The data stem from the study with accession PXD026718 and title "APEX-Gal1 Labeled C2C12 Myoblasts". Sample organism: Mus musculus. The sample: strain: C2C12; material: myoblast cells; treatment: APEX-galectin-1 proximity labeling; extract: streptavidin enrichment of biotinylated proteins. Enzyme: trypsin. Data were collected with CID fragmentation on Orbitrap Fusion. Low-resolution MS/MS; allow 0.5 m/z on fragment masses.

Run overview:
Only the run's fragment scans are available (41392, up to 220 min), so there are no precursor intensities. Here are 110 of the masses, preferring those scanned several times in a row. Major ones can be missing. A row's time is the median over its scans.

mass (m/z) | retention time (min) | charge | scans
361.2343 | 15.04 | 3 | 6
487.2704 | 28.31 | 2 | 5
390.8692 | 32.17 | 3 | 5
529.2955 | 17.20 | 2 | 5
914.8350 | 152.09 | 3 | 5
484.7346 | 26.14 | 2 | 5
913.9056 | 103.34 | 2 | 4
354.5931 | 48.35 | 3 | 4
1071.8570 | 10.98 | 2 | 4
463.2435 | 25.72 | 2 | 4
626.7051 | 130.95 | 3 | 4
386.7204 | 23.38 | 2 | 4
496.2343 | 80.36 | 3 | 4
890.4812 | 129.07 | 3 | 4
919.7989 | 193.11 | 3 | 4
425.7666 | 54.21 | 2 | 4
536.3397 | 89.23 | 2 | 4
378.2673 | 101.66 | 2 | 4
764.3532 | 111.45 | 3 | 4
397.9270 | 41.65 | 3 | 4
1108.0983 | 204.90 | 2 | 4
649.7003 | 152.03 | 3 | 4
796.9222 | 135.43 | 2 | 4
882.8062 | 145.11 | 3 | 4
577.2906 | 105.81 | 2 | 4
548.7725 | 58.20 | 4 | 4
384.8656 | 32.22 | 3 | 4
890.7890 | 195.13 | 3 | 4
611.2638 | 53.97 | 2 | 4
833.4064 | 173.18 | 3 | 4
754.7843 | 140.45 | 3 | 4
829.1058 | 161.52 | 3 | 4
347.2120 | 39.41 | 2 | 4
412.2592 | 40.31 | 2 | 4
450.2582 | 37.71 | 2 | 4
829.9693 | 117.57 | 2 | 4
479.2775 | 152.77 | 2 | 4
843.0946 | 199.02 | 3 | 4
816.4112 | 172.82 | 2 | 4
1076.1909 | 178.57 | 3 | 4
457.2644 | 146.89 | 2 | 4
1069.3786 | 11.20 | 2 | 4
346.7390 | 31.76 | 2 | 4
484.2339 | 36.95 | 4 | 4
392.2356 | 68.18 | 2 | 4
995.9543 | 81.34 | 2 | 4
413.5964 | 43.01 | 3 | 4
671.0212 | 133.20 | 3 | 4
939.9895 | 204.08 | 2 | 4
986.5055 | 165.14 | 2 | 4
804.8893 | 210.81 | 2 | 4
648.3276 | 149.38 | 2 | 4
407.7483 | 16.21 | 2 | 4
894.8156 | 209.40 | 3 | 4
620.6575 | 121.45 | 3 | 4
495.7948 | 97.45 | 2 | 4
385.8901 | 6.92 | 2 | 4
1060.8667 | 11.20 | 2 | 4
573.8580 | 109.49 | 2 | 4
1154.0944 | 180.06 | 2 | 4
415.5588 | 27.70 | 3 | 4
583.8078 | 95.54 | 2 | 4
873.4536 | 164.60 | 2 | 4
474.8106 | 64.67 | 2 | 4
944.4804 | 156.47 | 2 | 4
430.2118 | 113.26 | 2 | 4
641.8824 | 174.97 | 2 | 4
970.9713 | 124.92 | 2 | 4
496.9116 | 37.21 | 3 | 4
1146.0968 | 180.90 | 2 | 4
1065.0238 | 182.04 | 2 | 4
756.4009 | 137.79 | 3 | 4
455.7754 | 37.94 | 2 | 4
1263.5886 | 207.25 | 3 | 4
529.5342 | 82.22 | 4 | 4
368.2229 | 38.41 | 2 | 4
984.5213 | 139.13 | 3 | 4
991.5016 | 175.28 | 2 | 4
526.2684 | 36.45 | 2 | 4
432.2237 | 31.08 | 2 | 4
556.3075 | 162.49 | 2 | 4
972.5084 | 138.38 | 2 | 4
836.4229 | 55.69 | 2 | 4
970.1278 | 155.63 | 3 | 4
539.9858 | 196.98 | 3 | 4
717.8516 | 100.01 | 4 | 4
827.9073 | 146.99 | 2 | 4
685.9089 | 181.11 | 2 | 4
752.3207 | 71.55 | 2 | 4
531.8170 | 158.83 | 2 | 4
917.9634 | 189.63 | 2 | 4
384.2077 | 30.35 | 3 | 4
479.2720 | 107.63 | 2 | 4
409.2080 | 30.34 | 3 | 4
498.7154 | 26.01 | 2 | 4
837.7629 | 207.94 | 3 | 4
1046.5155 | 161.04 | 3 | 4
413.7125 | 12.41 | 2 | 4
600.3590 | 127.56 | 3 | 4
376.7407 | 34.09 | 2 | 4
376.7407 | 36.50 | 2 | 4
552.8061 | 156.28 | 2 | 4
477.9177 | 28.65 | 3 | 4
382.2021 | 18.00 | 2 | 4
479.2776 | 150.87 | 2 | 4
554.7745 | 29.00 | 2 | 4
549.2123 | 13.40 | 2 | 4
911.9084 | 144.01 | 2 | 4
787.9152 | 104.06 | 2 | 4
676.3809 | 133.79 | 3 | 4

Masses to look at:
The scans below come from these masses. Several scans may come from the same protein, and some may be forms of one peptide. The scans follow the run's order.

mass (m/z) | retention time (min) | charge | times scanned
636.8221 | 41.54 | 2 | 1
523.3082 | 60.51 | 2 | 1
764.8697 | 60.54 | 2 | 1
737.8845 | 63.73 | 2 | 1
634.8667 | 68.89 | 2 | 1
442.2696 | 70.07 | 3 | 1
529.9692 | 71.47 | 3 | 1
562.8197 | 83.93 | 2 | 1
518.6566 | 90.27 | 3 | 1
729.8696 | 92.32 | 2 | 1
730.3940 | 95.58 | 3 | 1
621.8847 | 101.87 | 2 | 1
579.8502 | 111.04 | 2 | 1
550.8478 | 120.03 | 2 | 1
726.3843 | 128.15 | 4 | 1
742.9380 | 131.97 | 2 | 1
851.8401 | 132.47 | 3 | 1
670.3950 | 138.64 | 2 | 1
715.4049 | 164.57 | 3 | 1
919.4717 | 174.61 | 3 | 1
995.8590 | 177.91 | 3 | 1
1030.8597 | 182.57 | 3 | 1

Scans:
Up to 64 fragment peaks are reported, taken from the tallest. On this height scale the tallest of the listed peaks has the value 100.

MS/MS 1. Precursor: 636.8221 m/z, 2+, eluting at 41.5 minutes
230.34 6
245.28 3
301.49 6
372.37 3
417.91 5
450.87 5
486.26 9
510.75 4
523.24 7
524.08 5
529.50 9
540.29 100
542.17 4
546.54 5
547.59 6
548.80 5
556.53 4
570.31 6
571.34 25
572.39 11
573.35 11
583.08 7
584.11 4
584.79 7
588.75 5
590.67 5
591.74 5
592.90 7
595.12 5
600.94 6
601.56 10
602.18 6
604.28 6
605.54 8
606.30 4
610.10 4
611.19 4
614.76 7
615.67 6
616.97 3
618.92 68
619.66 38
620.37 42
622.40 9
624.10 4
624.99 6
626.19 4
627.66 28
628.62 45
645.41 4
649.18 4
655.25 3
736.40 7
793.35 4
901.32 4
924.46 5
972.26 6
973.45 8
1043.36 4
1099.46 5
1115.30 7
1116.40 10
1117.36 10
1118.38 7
Top hit: (+229.16)-AANYSSTSSR
ID confidence: 0.90
Source protein: Transmembrane protein 43 (Tmem43, Q9DBS1)
Fragment annotation:
- p-17^2, 628.62
- p-18^2, 627.66
- b3, 486.26
- b5, 736.40
- b7, 924.46
- y8, 901.32
- b2, 372.37

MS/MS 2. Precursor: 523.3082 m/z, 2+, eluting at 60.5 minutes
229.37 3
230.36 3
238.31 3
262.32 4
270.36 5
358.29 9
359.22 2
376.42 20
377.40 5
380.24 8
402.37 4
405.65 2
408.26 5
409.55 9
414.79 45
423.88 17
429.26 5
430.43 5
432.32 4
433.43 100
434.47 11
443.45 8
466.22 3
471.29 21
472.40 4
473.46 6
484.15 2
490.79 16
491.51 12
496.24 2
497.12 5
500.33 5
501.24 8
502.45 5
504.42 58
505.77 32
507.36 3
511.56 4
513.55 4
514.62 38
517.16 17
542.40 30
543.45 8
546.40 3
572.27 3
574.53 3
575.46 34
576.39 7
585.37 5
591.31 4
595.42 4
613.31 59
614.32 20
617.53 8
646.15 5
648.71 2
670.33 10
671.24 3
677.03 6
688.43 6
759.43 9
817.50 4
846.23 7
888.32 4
Top hit: VEEIAAGK(+229.16)
ID confidence: 0.99
Source protein: Large ribosomal subunit protein eL20 (Rpl18a, P62717)
Fragment annotation:
- y2, 433.43
- b6, 613.31
- y3, 504.42
- p-18^2, 514.62
- y4, 575.46
- b5, 542.40
- b4, 471.29
- b6 M+1, 614.32
- y1, 376.42
- y2 M+1, 434.47
- b7, 670.33
- y6^2, 409.55
- b3, 358.29
- b5 M+1, 543.45
- y4 M+1, 576.39
- a6, 585.37
- y1 M+1, 377.40
- b6-18, 595.42
- b4 M+1, 472.40
- y6, 817.50
- b7 M+1, 671.24
- b3 M+1, 359.22

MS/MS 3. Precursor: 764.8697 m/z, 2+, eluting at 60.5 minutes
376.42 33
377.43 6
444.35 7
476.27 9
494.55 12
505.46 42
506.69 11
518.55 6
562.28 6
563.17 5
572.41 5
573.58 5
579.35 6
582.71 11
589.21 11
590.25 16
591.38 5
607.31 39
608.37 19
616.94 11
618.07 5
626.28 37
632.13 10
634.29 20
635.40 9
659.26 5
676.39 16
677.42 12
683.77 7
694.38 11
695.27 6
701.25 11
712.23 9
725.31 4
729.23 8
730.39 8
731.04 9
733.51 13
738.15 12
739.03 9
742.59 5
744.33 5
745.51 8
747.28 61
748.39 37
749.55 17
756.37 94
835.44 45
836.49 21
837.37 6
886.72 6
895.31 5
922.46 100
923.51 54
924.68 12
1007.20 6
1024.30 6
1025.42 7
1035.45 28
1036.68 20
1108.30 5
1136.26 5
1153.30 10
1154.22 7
Top hit: YDSQLSSNEEK(+229.16)
ID confidence: 0.99
Source protein: Zinc transporter ZIP6 (Slc39a6, Q8C145)
Fragment annotation:
- y6, 922.46
- y6 M+1, 923.51
- y5, 835.44
- y2, 505.46
- b5, 607.31
- y9^2, 626.28
- y1, 376.42
- y7, 1035.45
- y5 M+1, 836.49
- y3, 634.29
- b5 M+1, 608.37
- b5-17, 590.25
- b6-18, 676.39
- b5-18, 589.21
- b6, 694.38
- b10, 1153.30
- y3 M+1, 635.40
- b4-18, 476.27
- b10 M+1, 1154.22
- y1 M+1, 377.43
- a5, 579.35
- b9, 1024.30
- b6 M+1, 695.27
- b5-17 M+1, 591.38
- b8, 895.31

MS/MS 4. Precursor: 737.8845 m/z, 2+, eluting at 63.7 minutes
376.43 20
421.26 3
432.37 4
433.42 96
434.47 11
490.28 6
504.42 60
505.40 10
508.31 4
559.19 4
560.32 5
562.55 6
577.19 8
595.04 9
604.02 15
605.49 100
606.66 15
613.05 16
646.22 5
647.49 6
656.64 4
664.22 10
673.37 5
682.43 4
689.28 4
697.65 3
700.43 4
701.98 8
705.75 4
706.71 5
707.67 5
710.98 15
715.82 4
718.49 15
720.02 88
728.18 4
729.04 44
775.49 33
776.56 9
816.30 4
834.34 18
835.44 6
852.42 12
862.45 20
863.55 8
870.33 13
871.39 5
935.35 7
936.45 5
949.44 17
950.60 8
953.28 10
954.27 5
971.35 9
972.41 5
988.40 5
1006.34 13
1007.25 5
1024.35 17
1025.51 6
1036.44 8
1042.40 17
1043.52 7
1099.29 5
Top hit: YSTSSSSGLTAGK(+229.16)
ID confidence: 0.99
Source protein: MICOS complex subunit Mic60 (Immt, Q8CAQ8)
Fragment annotation:
- y4, 605.49
- y2, 433.42
- y3, 504.42
- p-18^2, 729.04
- y6, 775.49
- y1, 376.43
- y7, 862.45
- b11, 1042.40
- b11-18, 1024.35
- y8, 949.44
- y11^2 or b6, 613.05
- y4 M+1, 606.66
- y5, 718.49
- b9, 870.33
- b9-18, 852.42
- y2 M+1, 434.47
- b10-18, 953.28
- y3 M+1, 505.40
- b10, 971.35
- y6 M+1, 776.56
- y9, 1036.44
- y8 M+1, 950.60
- y7 M+1, 863.55
- b11 M+1, 1043.52
- b11-18 M+1, 1025.51
- b10-18 M+1, 954.27
- b9 M+1, 871.39
- b10 M+1, 972.41
- b5-18, 508.31
- b4-18, 421.26

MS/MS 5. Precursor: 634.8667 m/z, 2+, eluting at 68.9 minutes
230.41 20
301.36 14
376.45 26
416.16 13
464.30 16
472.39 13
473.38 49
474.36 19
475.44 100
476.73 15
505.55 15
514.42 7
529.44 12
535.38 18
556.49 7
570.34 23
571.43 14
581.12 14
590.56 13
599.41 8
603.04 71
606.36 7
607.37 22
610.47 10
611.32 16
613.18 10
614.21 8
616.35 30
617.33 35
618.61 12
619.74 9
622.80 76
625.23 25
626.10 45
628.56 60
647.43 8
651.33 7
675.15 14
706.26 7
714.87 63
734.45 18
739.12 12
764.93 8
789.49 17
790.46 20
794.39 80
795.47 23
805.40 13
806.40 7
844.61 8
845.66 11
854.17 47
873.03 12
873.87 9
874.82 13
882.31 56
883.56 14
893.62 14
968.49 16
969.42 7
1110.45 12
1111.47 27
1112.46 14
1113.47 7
Top hit: (+229.16)-AYASGDVK(+229.16)
ID confidence: 0.99
Source protein: Xaa-Pro aminopeptidase 2 (Xpnpep2, B1AVD1)
Fragment annotation:
- y2, 475.44
- b6, 794.39
- p-18^2, 626.10
- y1, 376.45
- b6 M+1, 795.47
- b3, 535.38
- y5, 734.45
- b2, 464.30
- y7, 968.49
- b1, 301.36
- b7, 893.62
- y3, 590.56
- y6, 805.40
- y4, 647.43
- a5, 651.33
- y6 M+1, 806.40
- y7 M+1, 969.42

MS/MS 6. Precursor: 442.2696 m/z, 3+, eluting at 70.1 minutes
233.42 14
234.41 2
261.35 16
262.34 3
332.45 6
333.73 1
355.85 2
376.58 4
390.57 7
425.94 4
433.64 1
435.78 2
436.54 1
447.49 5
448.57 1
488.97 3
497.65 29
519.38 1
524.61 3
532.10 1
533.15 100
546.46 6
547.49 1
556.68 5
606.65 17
Top hit: IFAPNHVVAK(+229.16)
ID confidence: 0.99
Source protein: Large ribosomal subunit protein eL20 (Rpl18a, P62717)
Fragment annotation:
- y8^2, 533.15
- y7^2, 497.65
- y9^2, 606.65
- b2, 261.35
- a2, 233.42
- b7^2, 390.57
- b3, 332.45
- y3, 546.46
- y2, 447.49
- y1, 376.58
- y3 M+1, 547.49
- y2 M+1, 448.57

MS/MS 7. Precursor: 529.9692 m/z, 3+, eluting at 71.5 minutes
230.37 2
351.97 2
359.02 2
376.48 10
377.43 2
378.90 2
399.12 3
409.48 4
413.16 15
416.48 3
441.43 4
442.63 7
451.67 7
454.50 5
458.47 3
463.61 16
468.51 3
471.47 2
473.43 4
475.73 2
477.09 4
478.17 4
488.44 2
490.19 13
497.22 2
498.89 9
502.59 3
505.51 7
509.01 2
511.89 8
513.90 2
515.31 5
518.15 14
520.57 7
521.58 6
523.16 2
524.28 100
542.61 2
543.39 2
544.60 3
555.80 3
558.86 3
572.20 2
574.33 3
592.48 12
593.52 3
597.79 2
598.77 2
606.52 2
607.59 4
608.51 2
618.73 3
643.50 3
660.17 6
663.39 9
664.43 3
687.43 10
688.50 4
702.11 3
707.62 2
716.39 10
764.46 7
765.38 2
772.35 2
Top hit: (+229.16)-AC(+57.02)LIHTASEK(+229.16)
ID confidence: 0.95
Source protein: Zinc transporter ZIP6 (Slc39a6, Q8C145)
Fragment annotation:
- p-18^3, 524.28
- b6^2, 463.61
- b5^2, 413.16
- y3, 592.48
- b4, 687.43
- y1, 376.48
- b7^2 or y7-18^2, 498.89
- y4, 663.39
- y2, 505.51
- y5, 764.46
- b4 M+1, 688.50
- y4 M+1, 664.43
- y3 M+1, 593.52
- y5 M+1, 765.38
- y1 M+1, 377.43

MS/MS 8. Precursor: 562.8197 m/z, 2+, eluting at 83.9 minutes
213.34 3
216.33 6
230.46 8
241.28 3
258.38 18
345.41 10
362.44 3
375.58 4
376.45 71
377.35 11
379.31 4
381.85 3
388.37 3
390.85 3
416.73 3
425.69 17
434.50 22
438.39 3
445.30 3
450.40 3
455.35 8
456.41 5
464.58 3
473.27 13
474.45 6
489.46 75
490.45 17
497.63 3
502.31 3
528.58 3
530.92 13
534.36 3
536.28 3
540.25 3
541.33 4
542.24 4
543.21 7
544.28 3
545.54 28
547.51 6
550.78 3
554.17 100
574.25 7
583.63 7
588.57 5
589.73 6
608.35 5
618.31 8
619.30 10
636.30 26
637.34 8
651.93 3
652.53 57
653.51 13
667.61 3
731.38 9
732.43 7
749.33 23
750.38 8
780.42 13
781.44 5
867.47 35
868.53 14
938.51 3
Top hit: WASQYLK(+229.16)
ID confidence: 0.99
Source protein: Endoplasmic reticulum resident protein 29 (Erp29, P57759)
Fragment annotation:
- p-18^2, 554.17
- y2, 489.46
- y1, 376.45
- y3, 652.53
- y5, 867.47
- b5, 636.30
- b6, 749.33
- y5^2, 434.50
- b2, 258.38
- y2 M+1, 490.45
- y5 M+1, 868.53
- y3 M+1, 653.51
- y4, 780.42
- b4, 473.27
- y1 M+1, 377.35
- b3, 345.41
- b5-17, 619.30
- b6-18, 731.38
- b6 M+1, 750.38
- b5 M+1, 637.34
- b4-18, 455.35
- b5-18, 618.31
- y4 M+1, 781.44
- y6, 938.51

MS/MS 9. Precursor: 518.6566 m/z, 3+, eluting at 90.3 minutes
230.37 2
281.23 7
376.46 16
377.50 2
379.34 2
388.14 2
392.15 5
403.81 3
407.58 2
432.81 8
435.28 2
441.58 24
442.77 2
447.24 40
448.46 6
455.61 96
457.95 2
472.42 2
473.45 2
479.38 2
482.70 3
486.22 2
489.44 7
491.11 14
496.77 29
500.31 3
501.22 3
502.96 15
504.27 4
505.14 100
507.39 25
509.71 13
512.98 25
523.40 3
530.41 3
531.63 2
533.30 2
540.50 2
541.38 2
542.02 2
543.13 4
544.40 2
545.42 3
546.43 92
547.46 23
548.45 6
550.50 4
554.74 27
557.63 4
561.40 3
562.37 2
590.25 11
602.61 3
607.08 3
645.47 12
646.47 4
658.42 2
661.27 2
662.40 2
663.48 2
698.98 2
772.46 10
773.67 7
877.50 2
Against scan 6, the neutral mass is about 229.16 Da heavier. The peaks in common include that scan's y1, y2 and y3. Shifted by that mass, divided by the ion's charge: scan 6's b3 to 561.40, b7^2 to 505.14.
Top hit: (+229.16)-IFAPNHVVAK(+229.16)
ID confidence: 0.99
Source protein: Large ribosomal subunit protein eL20 (Rpl18a, P62717)
Fragment annotation:
- b7^2, 505.14
- b6^2, 455.61
- y3, 546.43
- y2, 447.24
- b8^2, 554.74
- p-18^3, 512.98
- y3 M+1, 547.46
- y1, 376.46
- y4, 645.47
- b9^2, 590.25
- b5, 772.46
- y4 M+1, 646.47
- b3, 561.40
- b4, 658.42
- y1 M+1, 377.50

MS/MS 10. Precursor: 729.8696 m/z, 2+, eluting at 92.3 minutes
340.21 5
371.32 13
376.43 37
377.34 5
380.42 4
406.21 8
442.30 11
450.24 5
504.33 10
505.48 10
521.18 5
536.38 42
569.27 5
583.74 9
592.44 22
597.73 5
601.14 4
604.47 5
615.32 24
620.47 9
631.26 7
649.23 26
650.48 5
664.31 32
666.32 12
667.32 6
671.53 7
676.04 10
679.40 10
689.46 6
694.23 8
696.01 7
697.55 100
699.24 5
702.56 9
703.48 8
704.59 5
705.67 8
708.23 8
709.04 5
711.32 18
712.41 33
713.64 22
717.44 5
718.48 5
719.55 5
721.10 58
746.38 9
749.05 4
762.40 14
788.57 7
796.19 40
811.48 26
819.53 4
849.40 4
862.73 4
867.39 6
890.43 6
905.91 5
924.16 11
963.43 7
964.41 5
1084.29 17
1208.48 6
Top hit: YEFEQGLSEK(+229.16)
ID confidence: 0.99
Source protein: MICOS complex subunit Mic60 (Immt, Q8CAQ8)
Fragment annotation:
- b5, 697.55
- p-18^2, 721.10
- y1, 376.43
- y3, 592.44
- y2, 505.48
- b5-18, 679.40
- y4, 705.67
- b7, 867.39
- y1 M+1, 377.34
- b4, 569.27

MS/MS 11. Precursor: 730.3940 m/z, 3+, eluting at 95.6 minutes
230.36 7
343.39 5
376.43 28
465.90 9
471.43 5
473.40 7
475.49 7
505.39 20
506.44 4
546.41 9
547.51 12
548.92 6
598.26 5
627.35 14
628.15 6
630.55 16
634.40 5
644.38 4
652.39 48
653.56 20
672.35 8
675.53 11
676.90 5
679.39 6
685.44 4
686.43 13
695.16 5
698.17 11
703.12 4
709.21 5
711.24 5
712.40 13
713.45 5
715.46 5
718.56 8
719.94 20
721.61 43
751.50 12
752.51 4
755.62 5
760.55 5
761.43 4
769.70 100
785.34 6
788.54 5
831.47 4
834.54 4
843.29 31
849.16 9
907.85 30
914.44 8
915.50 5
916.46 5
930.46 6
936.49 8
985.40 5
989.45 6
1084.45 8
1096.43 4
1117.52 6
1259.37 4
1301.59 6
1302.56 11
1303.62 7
Top hit: K(+229.16)SSGEIVYC(+57.02)GQVFEK(+229.16)
ID confidence: 0.90
Alternatives: (+229.16)-KSSGEIVYC(+57.02)GQVFEK(+229.16) 0.05
Source protein: Large ribosomal subunit protein eL20 (Rpl18a, P62717)
Fragment annotation (best match):
- b12^2, 769.70
- y3, 652.39
- b13^2, 843.29
- b14^2, 907.85
- y1 or y4^2, 376.43
- b11^2, 719.94
- y3 M+1, 653.56
- y2, 505.39
- y8^2, 630.55
- b9^2, 627.35
- y4, 751.50
- b8^2, 547.51
- b7^2, 465.90
- y6, 936.49
- b5, 718.56
- b7, 930.46
- y7^2, 548.92
- y3-18, 634.40
- y14^2, 916.46
- b6, 831.47
- y2 M+1, 506.44
- y4 M+1, 752.51

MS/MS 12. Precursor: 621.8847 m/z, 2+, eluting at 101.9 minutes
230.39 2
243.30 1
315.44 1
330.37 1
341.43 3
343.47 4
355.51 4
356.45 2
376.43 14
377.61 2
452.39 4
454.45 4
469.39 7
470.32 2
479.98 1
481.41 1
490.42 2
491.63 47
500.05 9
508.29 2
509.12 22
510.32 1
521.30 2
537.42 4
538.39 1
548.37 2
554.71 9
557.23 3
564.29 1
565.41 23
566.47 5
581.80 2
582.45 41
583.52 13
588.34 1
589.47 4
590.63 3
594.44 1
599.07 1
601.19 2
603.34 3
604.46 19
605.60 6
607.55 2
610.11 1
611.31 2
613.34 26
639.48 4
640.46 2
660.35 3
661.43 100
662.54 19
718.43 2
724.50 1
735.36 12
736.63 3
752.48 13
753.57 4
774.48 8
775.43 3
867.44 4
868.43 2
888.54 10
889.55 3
Top hit: LLQNIGIDK(+229.16)
ID confidence: 0.99
Source protein: Zinc transporter ZIP6 (Slc39a6, Q8C145)
Fragment annotation:
- y4, 661.43
- y2, 491.63
- b5, 582.45
- b5-17 or y8^2, 565.41
- y7^2, 509.12
- y3, 604.46
- y4 M+1, 662.54
- y1, 376.43
- b7, 752.48
- b5 M+1, 583.52
- b7-17, 735.36
- y6, 888.54
- y7-18^2, 500.05
- y5, 774.48
- b4, 469.39
- y3 M+1, 605.60
- b8, 867.44
- b7 M+1, 753.57
- b4-17, 452.39
- b6, 639.48
- y6 M+1, 889.55
- y5 M+1, 775.43
- b8 M+1, 868.43
- y1 M+1, 377.61
- b4 M+1, 470.32
- b6 M+1, 640.46

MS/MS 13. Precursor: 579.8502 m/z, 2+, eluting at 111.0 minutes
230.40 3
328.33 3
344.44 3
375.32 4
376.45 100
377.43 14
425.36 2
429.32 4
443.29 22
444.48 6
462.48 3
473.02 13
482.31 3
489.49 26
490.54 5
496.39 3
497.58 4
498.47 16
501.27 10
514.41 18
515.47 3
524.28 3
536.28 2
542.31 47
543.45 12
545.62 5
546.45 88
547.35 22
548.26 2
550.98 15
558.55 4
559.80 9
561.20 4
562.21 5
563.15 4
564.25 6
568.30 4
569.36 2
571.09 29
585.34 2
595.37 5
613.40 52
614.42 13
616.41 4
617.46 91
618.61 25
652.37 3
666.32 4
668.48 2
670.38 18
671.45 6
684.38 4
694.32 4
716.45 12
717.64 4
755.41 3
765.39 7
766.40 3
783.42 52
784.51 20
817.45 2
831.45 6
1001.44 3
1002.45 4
Top hit: VDLDVAGLK(+229.16)
ID confidence: 0.99
Source protein: Amine oxidase [copper-containing] 3 (Aoc3, O70423)
Fragment annotation:
- y1, 376.45
- y4, 617.46
- y3, 546.45
- b8, 783.42
- b6, 613.40
- b5, 542.31
- p-18^2, 571.09
- y2, 489.49
- y4 M+1, 618.61
- y3 M+1, 547.35
- b4, 443.29
- b8 M+1, 784.51
- b7, 670.38
- y1 M+1, 377.43
- y7^2, 473.02
- b6 M+1, 614.42
- y5, 716.45
- b5 M+1, 543.45
- b8-18, 765.39
- b7 M+1, 671.45
- b4 M+1, 444.48
- b6-18, 595.37
- y2 M+1, 490.54
- y5 M+1, 717.64
- b5-18, 524.28
- b8-18 M+1, 766.40
- b3, 328.33
- b7-18, 652.37
- a6, 585.34

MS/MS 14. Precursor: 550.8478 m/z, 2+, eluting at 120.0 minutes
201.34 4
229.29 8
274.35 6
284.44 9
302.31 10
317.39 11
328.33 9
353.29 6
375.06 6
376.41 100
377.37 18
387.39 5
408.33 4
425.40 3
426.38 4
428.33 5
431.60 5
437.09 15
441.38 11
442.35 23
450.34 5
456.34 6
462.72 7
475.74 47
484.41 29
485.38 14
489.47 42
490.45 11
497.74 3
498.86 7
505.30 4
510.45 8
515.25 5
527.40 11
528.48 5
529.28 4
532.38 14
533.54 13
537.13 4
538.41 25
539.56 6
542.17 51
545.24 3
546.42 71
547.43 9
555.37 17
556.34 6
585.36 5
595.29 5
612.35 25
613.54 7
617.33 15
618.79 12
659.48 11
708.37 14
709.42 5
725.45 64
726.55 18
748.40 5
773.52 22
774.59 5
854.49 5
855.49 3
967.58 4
Top hit: DLVNIGLK(+229.16)
ID confidence: 0.99
Source protein: Transmembrane protein 43 (Tmem43, Q9DBS1)
Fragment annotation:
- y1, 376.41
- y3, 546.42
- b7, 725.45
- p-18^2, 542.17
- y2, 489.47
- b6, 612.35
- b5-17, 538.41
- b4, 442.35
- y5, 773.52
- y1 M+1, 377.37
- b7 M+1, 726.55
- b5, 555.37
- y6^2, 437.09
- b7-17, 708.37
- a5, 527.40
- y2 M+1, 490.45
- y4, 659.48
- b3, 328.33
- y3 M+1, 547.43
- b2, 229.29
- b6 M+1, 613.54
- b5 M+1, 556.34
- b5-17 M+1, 539.56
- b6-17, 595.29
- y5^2, 387.39
- b7-17 M+1, 709.42
- y5 M+1, 774.59

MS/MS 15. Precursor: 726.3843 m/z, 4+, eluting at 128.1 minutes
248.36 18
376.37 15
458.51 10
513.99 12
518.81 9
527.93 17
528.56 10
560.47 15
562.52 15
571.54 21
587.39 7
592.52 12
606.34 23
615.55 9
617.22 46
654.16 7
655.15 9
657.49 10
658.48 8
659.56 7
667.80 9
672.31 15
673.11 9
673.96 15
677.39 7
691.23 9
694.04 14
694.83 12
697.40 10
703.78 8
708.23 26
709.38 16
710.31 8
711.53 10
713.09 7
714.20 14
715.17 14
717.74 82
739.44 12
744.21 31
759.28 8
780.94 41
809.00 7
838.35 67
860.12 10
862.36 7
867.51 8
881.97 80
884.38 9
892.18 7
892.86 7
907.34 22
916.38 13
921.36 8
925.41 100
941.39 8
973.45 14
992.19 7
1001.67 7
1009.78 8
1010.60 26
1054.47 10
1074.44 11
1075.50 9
Top hit: (+229.16)-VSFSYAGLSSDDPDLGPAHVVTVIAR
ID confidence: 0.90
Source protein: Transmembrane protein 43 (Tmem43, Q9DBS1)
Fragment annotation:
- y18^2, 925.41
- y16^2, 838.35
- y18^3 or y12^2, 617.22
- y11^2, 560.47
- y7-18, 739.44
- b8, 1054.47
- b6, 884.38
- b7, 941.39

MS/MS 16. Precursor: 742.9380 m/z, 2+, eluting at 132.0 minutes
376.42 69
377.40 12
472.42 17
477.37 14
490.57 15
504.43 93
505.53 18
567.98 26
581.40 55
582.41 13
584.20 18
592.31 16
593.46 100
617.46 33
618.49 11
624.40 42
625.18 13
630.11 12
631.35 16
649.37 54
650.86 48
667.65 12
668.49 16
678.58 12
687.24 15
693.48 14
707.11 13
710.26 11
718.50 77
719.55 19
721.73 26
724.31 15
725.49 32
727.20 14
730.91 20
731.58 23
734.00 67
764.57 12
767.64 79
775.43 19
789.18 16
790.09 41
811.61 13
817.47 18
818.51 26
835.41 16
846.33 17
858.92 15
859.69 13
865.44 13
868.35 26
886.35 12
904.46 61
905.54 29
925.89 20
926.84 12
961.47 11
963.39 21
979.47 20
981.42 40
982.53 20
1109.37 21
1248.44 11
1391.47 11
Top hit: ALDPALWTIQK(+229.16)
ID confidence: 0.99
Source protein: Amine oxidase [copper-containing] 3 (Aoc3, O70423)
Fragment annotation:
- y8^2, 593.46
- y2, 504.43
- b7, 767.64
- y4, 718.50
- y1, 376.42
- p-18^2, 734.00
- y5, 904.46
- b6, 581.40
- y9^2, 650.86
- b9, 981.42
- y3, 617.46
- y5 M+1, 905.54
- b8, 868.35
- b9 M+1, 982.53
- y4 M+1, 719.55
- y2 M+1, 505.53
- b6 M+1, 582.41
- y1 M+1, 377.40
- y3 M+1, 618.49

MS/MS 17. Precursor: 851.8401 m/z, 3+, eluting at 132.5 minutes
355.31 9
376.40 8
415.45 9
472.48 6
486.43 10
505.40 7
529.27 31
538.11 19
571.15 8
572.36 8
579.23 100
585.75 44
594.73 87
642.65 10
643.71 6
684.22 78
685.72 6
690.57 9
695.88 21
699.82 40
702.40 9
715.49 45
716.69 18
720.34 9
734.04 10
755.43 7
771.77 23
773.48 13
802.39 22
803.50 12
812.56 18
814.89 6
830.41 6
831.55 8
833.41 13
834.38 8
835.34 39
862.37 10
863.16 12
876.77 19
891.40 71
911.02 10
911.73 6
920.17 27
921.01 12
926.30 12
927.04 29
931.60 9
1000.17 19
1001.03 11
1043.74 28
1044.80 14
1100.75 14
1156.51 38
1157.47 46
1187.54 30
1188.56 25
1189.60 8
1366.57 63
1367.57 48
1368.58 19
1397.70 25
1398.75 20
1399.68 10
Top hit: IQILSFAGK(+229.16)PLPQESPIEK(+229.16)
ID confidence: 0.99
Source protein: Amine oxidase [copper-containing] 3 (Aoc3, O70423)
Fragment annotation:
- b9^2, 594.73
- y10^2 or b6-18, 684.22
- y12^2, 891.40
- y10, 1366.57
- y10 M+1, 1367.57
- y4, 715.49
- b11^2, 699.82
- y8, 1156.51
- b9, 1187.54
- y13^2, 927.04
- y15^2, 1043.74
- b15^2, 920.17
- b11, 1397.70
- b9 M+1, 1188.56
- y5, 802.39
- b11 M+1, 1398.75
- b14^2, 876.77
- b5-17, 538.11
- y14^2, 1000.17
- y4 M+1, 716.69
- b7, 773.48
- y5 M+1, 803.50
- b15-18^2, 911.02
- y11^2, 862.37
- b10^2, 642.65
- y6, 931.60
- b6, 702.40
- y2, 505.40
- b7-18, 755.43
- b8, 830.41

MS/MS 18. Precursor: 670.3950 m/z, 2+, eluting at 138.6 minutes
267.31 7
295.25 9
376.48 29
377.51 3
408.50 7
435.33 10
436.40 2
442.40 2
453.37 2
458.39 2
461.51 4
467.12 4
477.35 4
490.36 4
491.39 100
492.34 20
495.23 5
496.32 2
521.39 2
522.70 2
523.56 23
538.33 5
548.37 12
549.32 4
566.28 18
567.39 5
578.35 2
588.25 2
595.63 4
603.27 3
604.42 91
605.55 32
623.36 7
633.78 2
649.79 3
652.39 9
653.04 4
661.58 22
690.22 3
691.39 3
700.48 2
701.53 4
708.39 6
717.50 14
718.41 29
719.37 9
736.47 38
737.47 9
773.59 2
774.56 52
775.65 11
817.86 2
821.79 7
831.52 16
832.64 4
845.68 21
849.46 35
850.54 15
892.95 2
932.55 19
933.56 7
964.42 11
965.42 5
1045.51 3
Top hit: FFLSAGLIDK(+229.16)
ID confidence: 0.99
Source protein: Transmembrane protein 43 (Tmem43, Q9DBS1)
Fragment annotation:
- y2, 491.39
- y3, 604.42
- y5, 774.56
- b7, 736.47
- b8, 849.46
- y3 M+1, 605.55
- y1, 376.48
- b7-18, 718.41
- y8^2, 523.56
- p-18^2, 661.58
- y6, 845.68
- y2 M+1, 492.34
- y7, 932.55
- b5, 566.28
- b8-18, 831.52
- b8 M+1, 850.54
- y4, 717.50
- b5-18, 548.37
- y5 M+1, 775.65
- b9, 964.42
- b7-18 M+1, 719.37
- b2, 295.25
- b7 M+1, 737.47
- a2, 267.31
- b6, 623.36
- y7 M+1, 933.56
- a5, 538.33
- b4, 495.23
- b9 M+1, 965.42
- b5 M+1, 567.39
- b8-18 M+1, 832.64
- b4-18, 477.35
- b5-18 M+1, 549.32
- y1 M+1, 377.51
- b4 M+1, 496.32

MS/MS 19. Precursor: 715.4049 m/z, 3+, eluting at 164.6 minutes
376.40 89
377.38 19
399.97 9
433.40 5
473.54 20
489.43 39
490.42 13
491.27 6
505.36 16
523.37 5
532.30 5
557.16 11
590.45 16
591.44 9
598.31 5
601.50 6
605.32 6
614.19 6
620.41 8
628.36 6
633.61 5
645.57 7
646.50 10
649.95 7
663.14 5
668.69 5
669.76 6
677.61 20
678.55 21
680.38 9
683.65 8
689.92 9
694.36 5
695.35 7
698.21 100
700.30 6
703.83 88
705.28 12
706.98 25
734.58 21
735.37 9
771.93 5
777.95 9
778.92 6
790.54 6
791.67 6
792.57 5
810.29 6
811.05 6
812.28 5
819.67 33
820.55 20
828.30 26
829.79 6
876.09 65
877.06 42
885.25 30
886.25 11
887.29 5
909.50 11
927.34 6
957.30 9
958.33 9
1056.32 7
Top hit: EVLTGNDEVIGQVLSTLK(+229.16)
ID confidence: 0.90
Source protein: V-type proton ATPase subunit S1 (Atp6ap1, Q9R1Q9)
Fragment annotation:
- y1, 376.40
- b17-18^2, 876.09
- y2, 489.43
- b16-18^2, 819.67
- b17^2, 885.25
- b14^2, 734.58
- y4, 677.61
- y1 M+1, 377.38
- y3, 590.45
- y2 M+1, 490.42
- b15^2, 777.95
- y5, 790.54
- b12^2, 628.36

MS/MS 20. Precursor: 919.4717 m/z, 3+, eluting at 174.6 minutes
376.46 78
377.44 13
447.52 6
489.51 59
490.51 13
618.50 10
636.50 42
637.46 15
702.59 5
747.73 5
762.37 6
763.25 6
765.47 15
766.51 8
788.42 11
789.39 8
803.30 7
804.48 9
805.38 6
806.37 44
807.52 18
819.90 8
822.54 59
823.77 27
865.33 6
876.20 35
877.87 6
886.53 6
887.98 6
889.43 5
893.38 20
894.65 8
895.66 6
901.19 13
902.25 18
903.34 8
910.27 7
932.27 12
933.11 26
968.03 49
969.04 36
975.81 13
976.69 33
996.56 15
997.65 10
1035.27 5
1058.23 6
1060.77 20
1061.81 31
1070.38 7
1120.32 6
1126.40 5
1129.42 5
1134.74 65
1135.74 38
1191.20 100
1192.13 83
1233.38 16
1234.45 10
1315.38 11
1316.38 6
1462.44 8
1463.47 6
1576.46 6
Top hit: GQGVYLGMPGC(+57.02)LPAYDALAGEFIK(+229.16)
ID confidence: 0.99
Source protein: Endoplasmic reticulum resident protein 29 (Erp29, P57759)
Fragment annotation:
- b23^2, 1191.20
- y1, 376.46
- b22^2, 1134.74
- y2, 489.51
- y5, 822.54
- b19^2, 968.03
- b8, 806.37
- y3, 636.50
- b17^2, 876.20
- y6, 893.38
- b8 M+1, 807.52
- b12, 1233.38
- y4, 765.47
- y3 M+1, 637.46
- b20^2, 996.56
- y2 M+1, 490.51
- y1 M+1, 377.44
- y16^2, 975.81
- b18^2, 932.27
- b8-18, 788.42
- b12 M+1, 1234.45
- b6 or y3-18, 618.50
- y5-18, 804.48
- y4 M+1, 766.51
- y18^2, 1070.38
- b11, 1120.32
- y5-18 M+1, 805.38
- b9-17, 886.53
- y12^2, 762.37
- y6^2, 447.52

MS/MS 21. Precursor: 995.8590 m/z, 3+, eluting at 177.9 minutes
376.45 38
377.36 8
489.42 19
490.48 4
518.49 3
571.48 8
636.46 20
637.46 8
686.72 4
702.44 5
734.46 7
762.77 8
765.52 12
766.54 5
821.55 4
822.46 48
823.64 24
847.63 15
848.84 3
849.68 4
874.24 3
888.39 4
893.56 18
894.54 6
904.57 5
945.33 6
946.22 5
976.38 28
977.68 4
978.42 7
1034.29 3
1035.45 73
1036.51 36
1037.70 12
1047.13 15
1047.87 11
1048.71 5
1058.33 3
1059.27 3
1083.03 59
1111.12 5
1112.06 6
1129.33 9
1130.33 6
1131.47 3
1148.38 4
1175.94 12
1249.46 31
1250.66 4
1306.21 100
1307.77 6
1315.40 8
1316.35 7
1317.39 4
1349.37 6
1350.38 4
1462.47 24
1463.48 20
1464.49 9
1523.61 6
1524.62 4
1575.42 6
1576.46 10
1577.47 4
Relative to scan 20, the neutral mass is about 229.16 Da heavier. Recurring here: that scan's y1, y2, y3, y4, y5, y6 and y12^2. Moved by the same mass, divided by the ion's charge: scan 20's b8 to 1035.45, b18^2 to 1047.13, b19^2 to 1083.03, b20^2 to 1111.12, b22^2 to 1249.46.
Top hit: (+229.16)-GQGVYLGMPGC(+57.02)LPAYDALAGEFIK(+229.16)
ID confidence: 0.99
Source protein: Endoplasmic reticulum resident protein 29 (Erp29, P57759)
Fragment annotation:
- b8, 1035.45
- b19^2, 1083.03
- y5, 822.46
- y1, 376.45
- b8 M+1, 1036.51
- b22^2, 1249.46
- y16^2, 976.38
- y5 M+1, 823.64
- y3, 636.46
- y2, 489.42
- y6, 893.56
- b18^2, 1047.13
- b6, 847.63
- y4, 765.52
- b21^2, 1175.94
- y1 M+1, 377.36
- y12^2, 762.77
- b4, 571.48
- y3 M+1, 637.46
- b5, 734.46
- y6 M+1, 894.54
- b20^2, 1111.12
- b7, 904.57
- y4 M+1, 766.54
- y2 M+1, 490.48

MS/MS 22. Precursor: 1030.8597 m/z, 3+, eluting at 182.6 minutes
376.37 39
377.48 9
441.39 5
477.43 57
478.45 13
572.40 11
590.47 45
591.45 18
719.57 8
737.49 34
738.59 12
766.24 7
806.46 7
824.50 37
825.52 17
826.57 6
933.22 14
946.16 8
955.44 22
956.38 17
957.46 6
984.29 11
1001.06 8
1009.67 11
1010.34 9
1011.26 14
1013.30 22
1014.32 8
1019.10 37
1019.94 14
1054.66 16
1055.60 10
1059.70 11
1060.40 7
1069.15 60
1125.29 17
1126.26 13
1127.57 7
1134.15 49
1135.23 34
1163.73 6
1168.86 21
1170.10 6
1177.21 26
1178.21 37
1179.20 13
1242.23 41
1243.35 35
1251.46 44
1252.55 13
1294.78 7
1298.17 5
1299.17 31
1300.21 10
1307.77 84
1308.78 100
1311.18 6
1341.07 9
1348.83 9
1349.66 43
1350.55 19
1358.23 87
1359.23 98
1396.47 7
Top hit: THPSQSQPFADLSPEELTAVMSFLTK(+229.16)
ID confidence: 0.90
Source protein: Amine oxidase [copper-containing] 3 (Aoc3, O70423)
Fragment annotation:
- b25^2, 1358.23
- b24^2, 1307.77
- y2, 477.43
- b21^2, 1134.15
- y3, 590.47
- b23^2, 1251.46
- b23-18^2, 1242.23
- y1, 376.37
- b19^2, 1019.10
- y5, 824.50
- y4, 737.49
- y6, 955.44
- y3 M+1, 591.45
- y5 M+1, 825.52
- b21-18^2, 1125.29
- y7, 1054.66
- b17^2, 933.22
- y2 M+1, 478.45
- y4 M+1, 738.59
- y3-18, 572.40
- b20-18^2, 1059.70
- y7 M+1, 1055.60
- y1 M+1, 377.48
- b9 or b19-18^2, 1010.34
- y4-18, 719.57
- y5-18, 806.46
- b7, 766.24
- b13, 1396.47

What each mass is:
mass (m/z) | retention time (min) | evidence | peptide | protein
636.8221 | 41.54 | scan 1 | (+229.16)-AANYSSTSSR | Tmem43
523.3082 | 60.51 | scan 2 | VEEIAAGK(+229.16) | Rpl18a
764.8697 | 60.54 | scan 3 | YDSQLSSNEEK(+229.16) | Slc39a6
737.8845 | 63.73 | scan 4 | YSTSSSSGLTAGK(+229.16) | Immt
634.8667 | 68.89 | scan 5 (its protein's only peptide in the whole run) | (+229.16)-AYASGDVK(+229.16) | Xpnpep2 (rests on one peptide)
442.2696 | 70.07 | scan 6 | IFAPNHVVAK(+229.16) | Rpl18a
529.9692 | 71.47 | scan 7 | (+229.16)-AC(+57.02)LIHTASEK(+229.16) | Slc39a6
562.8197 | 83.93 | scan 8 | WASQYLK(+229.16) | Erp29
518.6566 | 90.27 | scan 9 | (+229.16)-IFAPNHVVAK(+229.16) | Rpl18a
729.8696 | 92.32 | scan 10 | YEFEQGLSEK(+229.16) | Immt
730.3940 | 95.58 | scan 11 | K(+229.16)SSGEIVYC(+57.02)GQVFEK(+229.16) (site uncertain) | Rpl18a
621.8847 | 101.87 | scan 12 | LLQNIGIDK(+229.16) | Slc39a6
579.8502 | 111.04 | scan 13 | VDLDVAGLK(+229.16) | Aoc3
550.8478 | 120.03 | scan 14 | DLVNIGLK(+229.16) | Tmem43
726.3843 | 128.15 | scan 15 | (+229.16)-VSFSYAGLSSDDPDLGPAHVVTVIAR | Tmem43
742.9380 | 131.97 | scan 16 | ALDPALWTIQK(+229.16) | Aoc3
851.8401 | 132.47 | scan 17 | IQILSFAGK(+229.16)PLPQESPIEK(+229.16) | Aoc3
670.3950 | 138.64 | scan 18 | FFLSAGLIDK(+229.16) | Tmem43
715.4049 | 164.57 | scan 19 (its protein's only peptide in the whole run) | EVLTGNDEVIGQVLSTLK(+229.16) | Atp6ap1 (rests on one peptide)
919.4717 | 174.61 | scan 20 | GQGVYLGMPGC(+57.02)LPAYDALAGEFIK(+229.16) | Erp29
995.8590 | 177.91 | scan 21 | (+229.16)-GQGVYLGMPGC(+57.02)LPAYDALAGEFIK(+229.16) | Erp29
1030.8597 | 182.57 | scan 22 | THPSQSQPFADLSPEELTAVMSFLTK(+229.16) | Aoc3

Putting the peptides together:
- Scans 1, 14, 15 and 18: 4 peptides of Transmembrane protein 43 (Tmem43, Q9DBS1). These scans cover residues 2-11, 190-199, 241-266 and 342-349 of its 400 residues.
- Scans 2, 6, 9 and 11: 3 peptides of Large ribosomal subunit protein eL20 (Rpl18a, P62717). These scans cover residues 32-41, 56-70 and 129-136 of its 176 residues.
- Scans 3, 7 and 12: 3 peptides of Zinc transporter ZIP6 (Slc39a6, Q8C145). These scans cover residues 79-87, 311-320 and 483-493 of its 765 residues.
- Scans 4 and 10: 2 peptides of MICOS complex subunit Mic60 (Immt, Q8CAQ8). These scans cover residues 33-45 and 506-515 of its 757 residues.
- Scans 8, 20 and 21: 2 peptides of Endoplasmic reticulum resident protein 29 (Erp29, P57759). These scans cover residues 149-172 and 200-206 of its 262 residues.
- Scans 13, 16, 17 and 22: 4 peptides of Amine oxidase [copper-containing] 3 (Aoc3, O70423). These scans cover residues 52-77, 253-263, 528-536 and 605-623 of its 765 residues.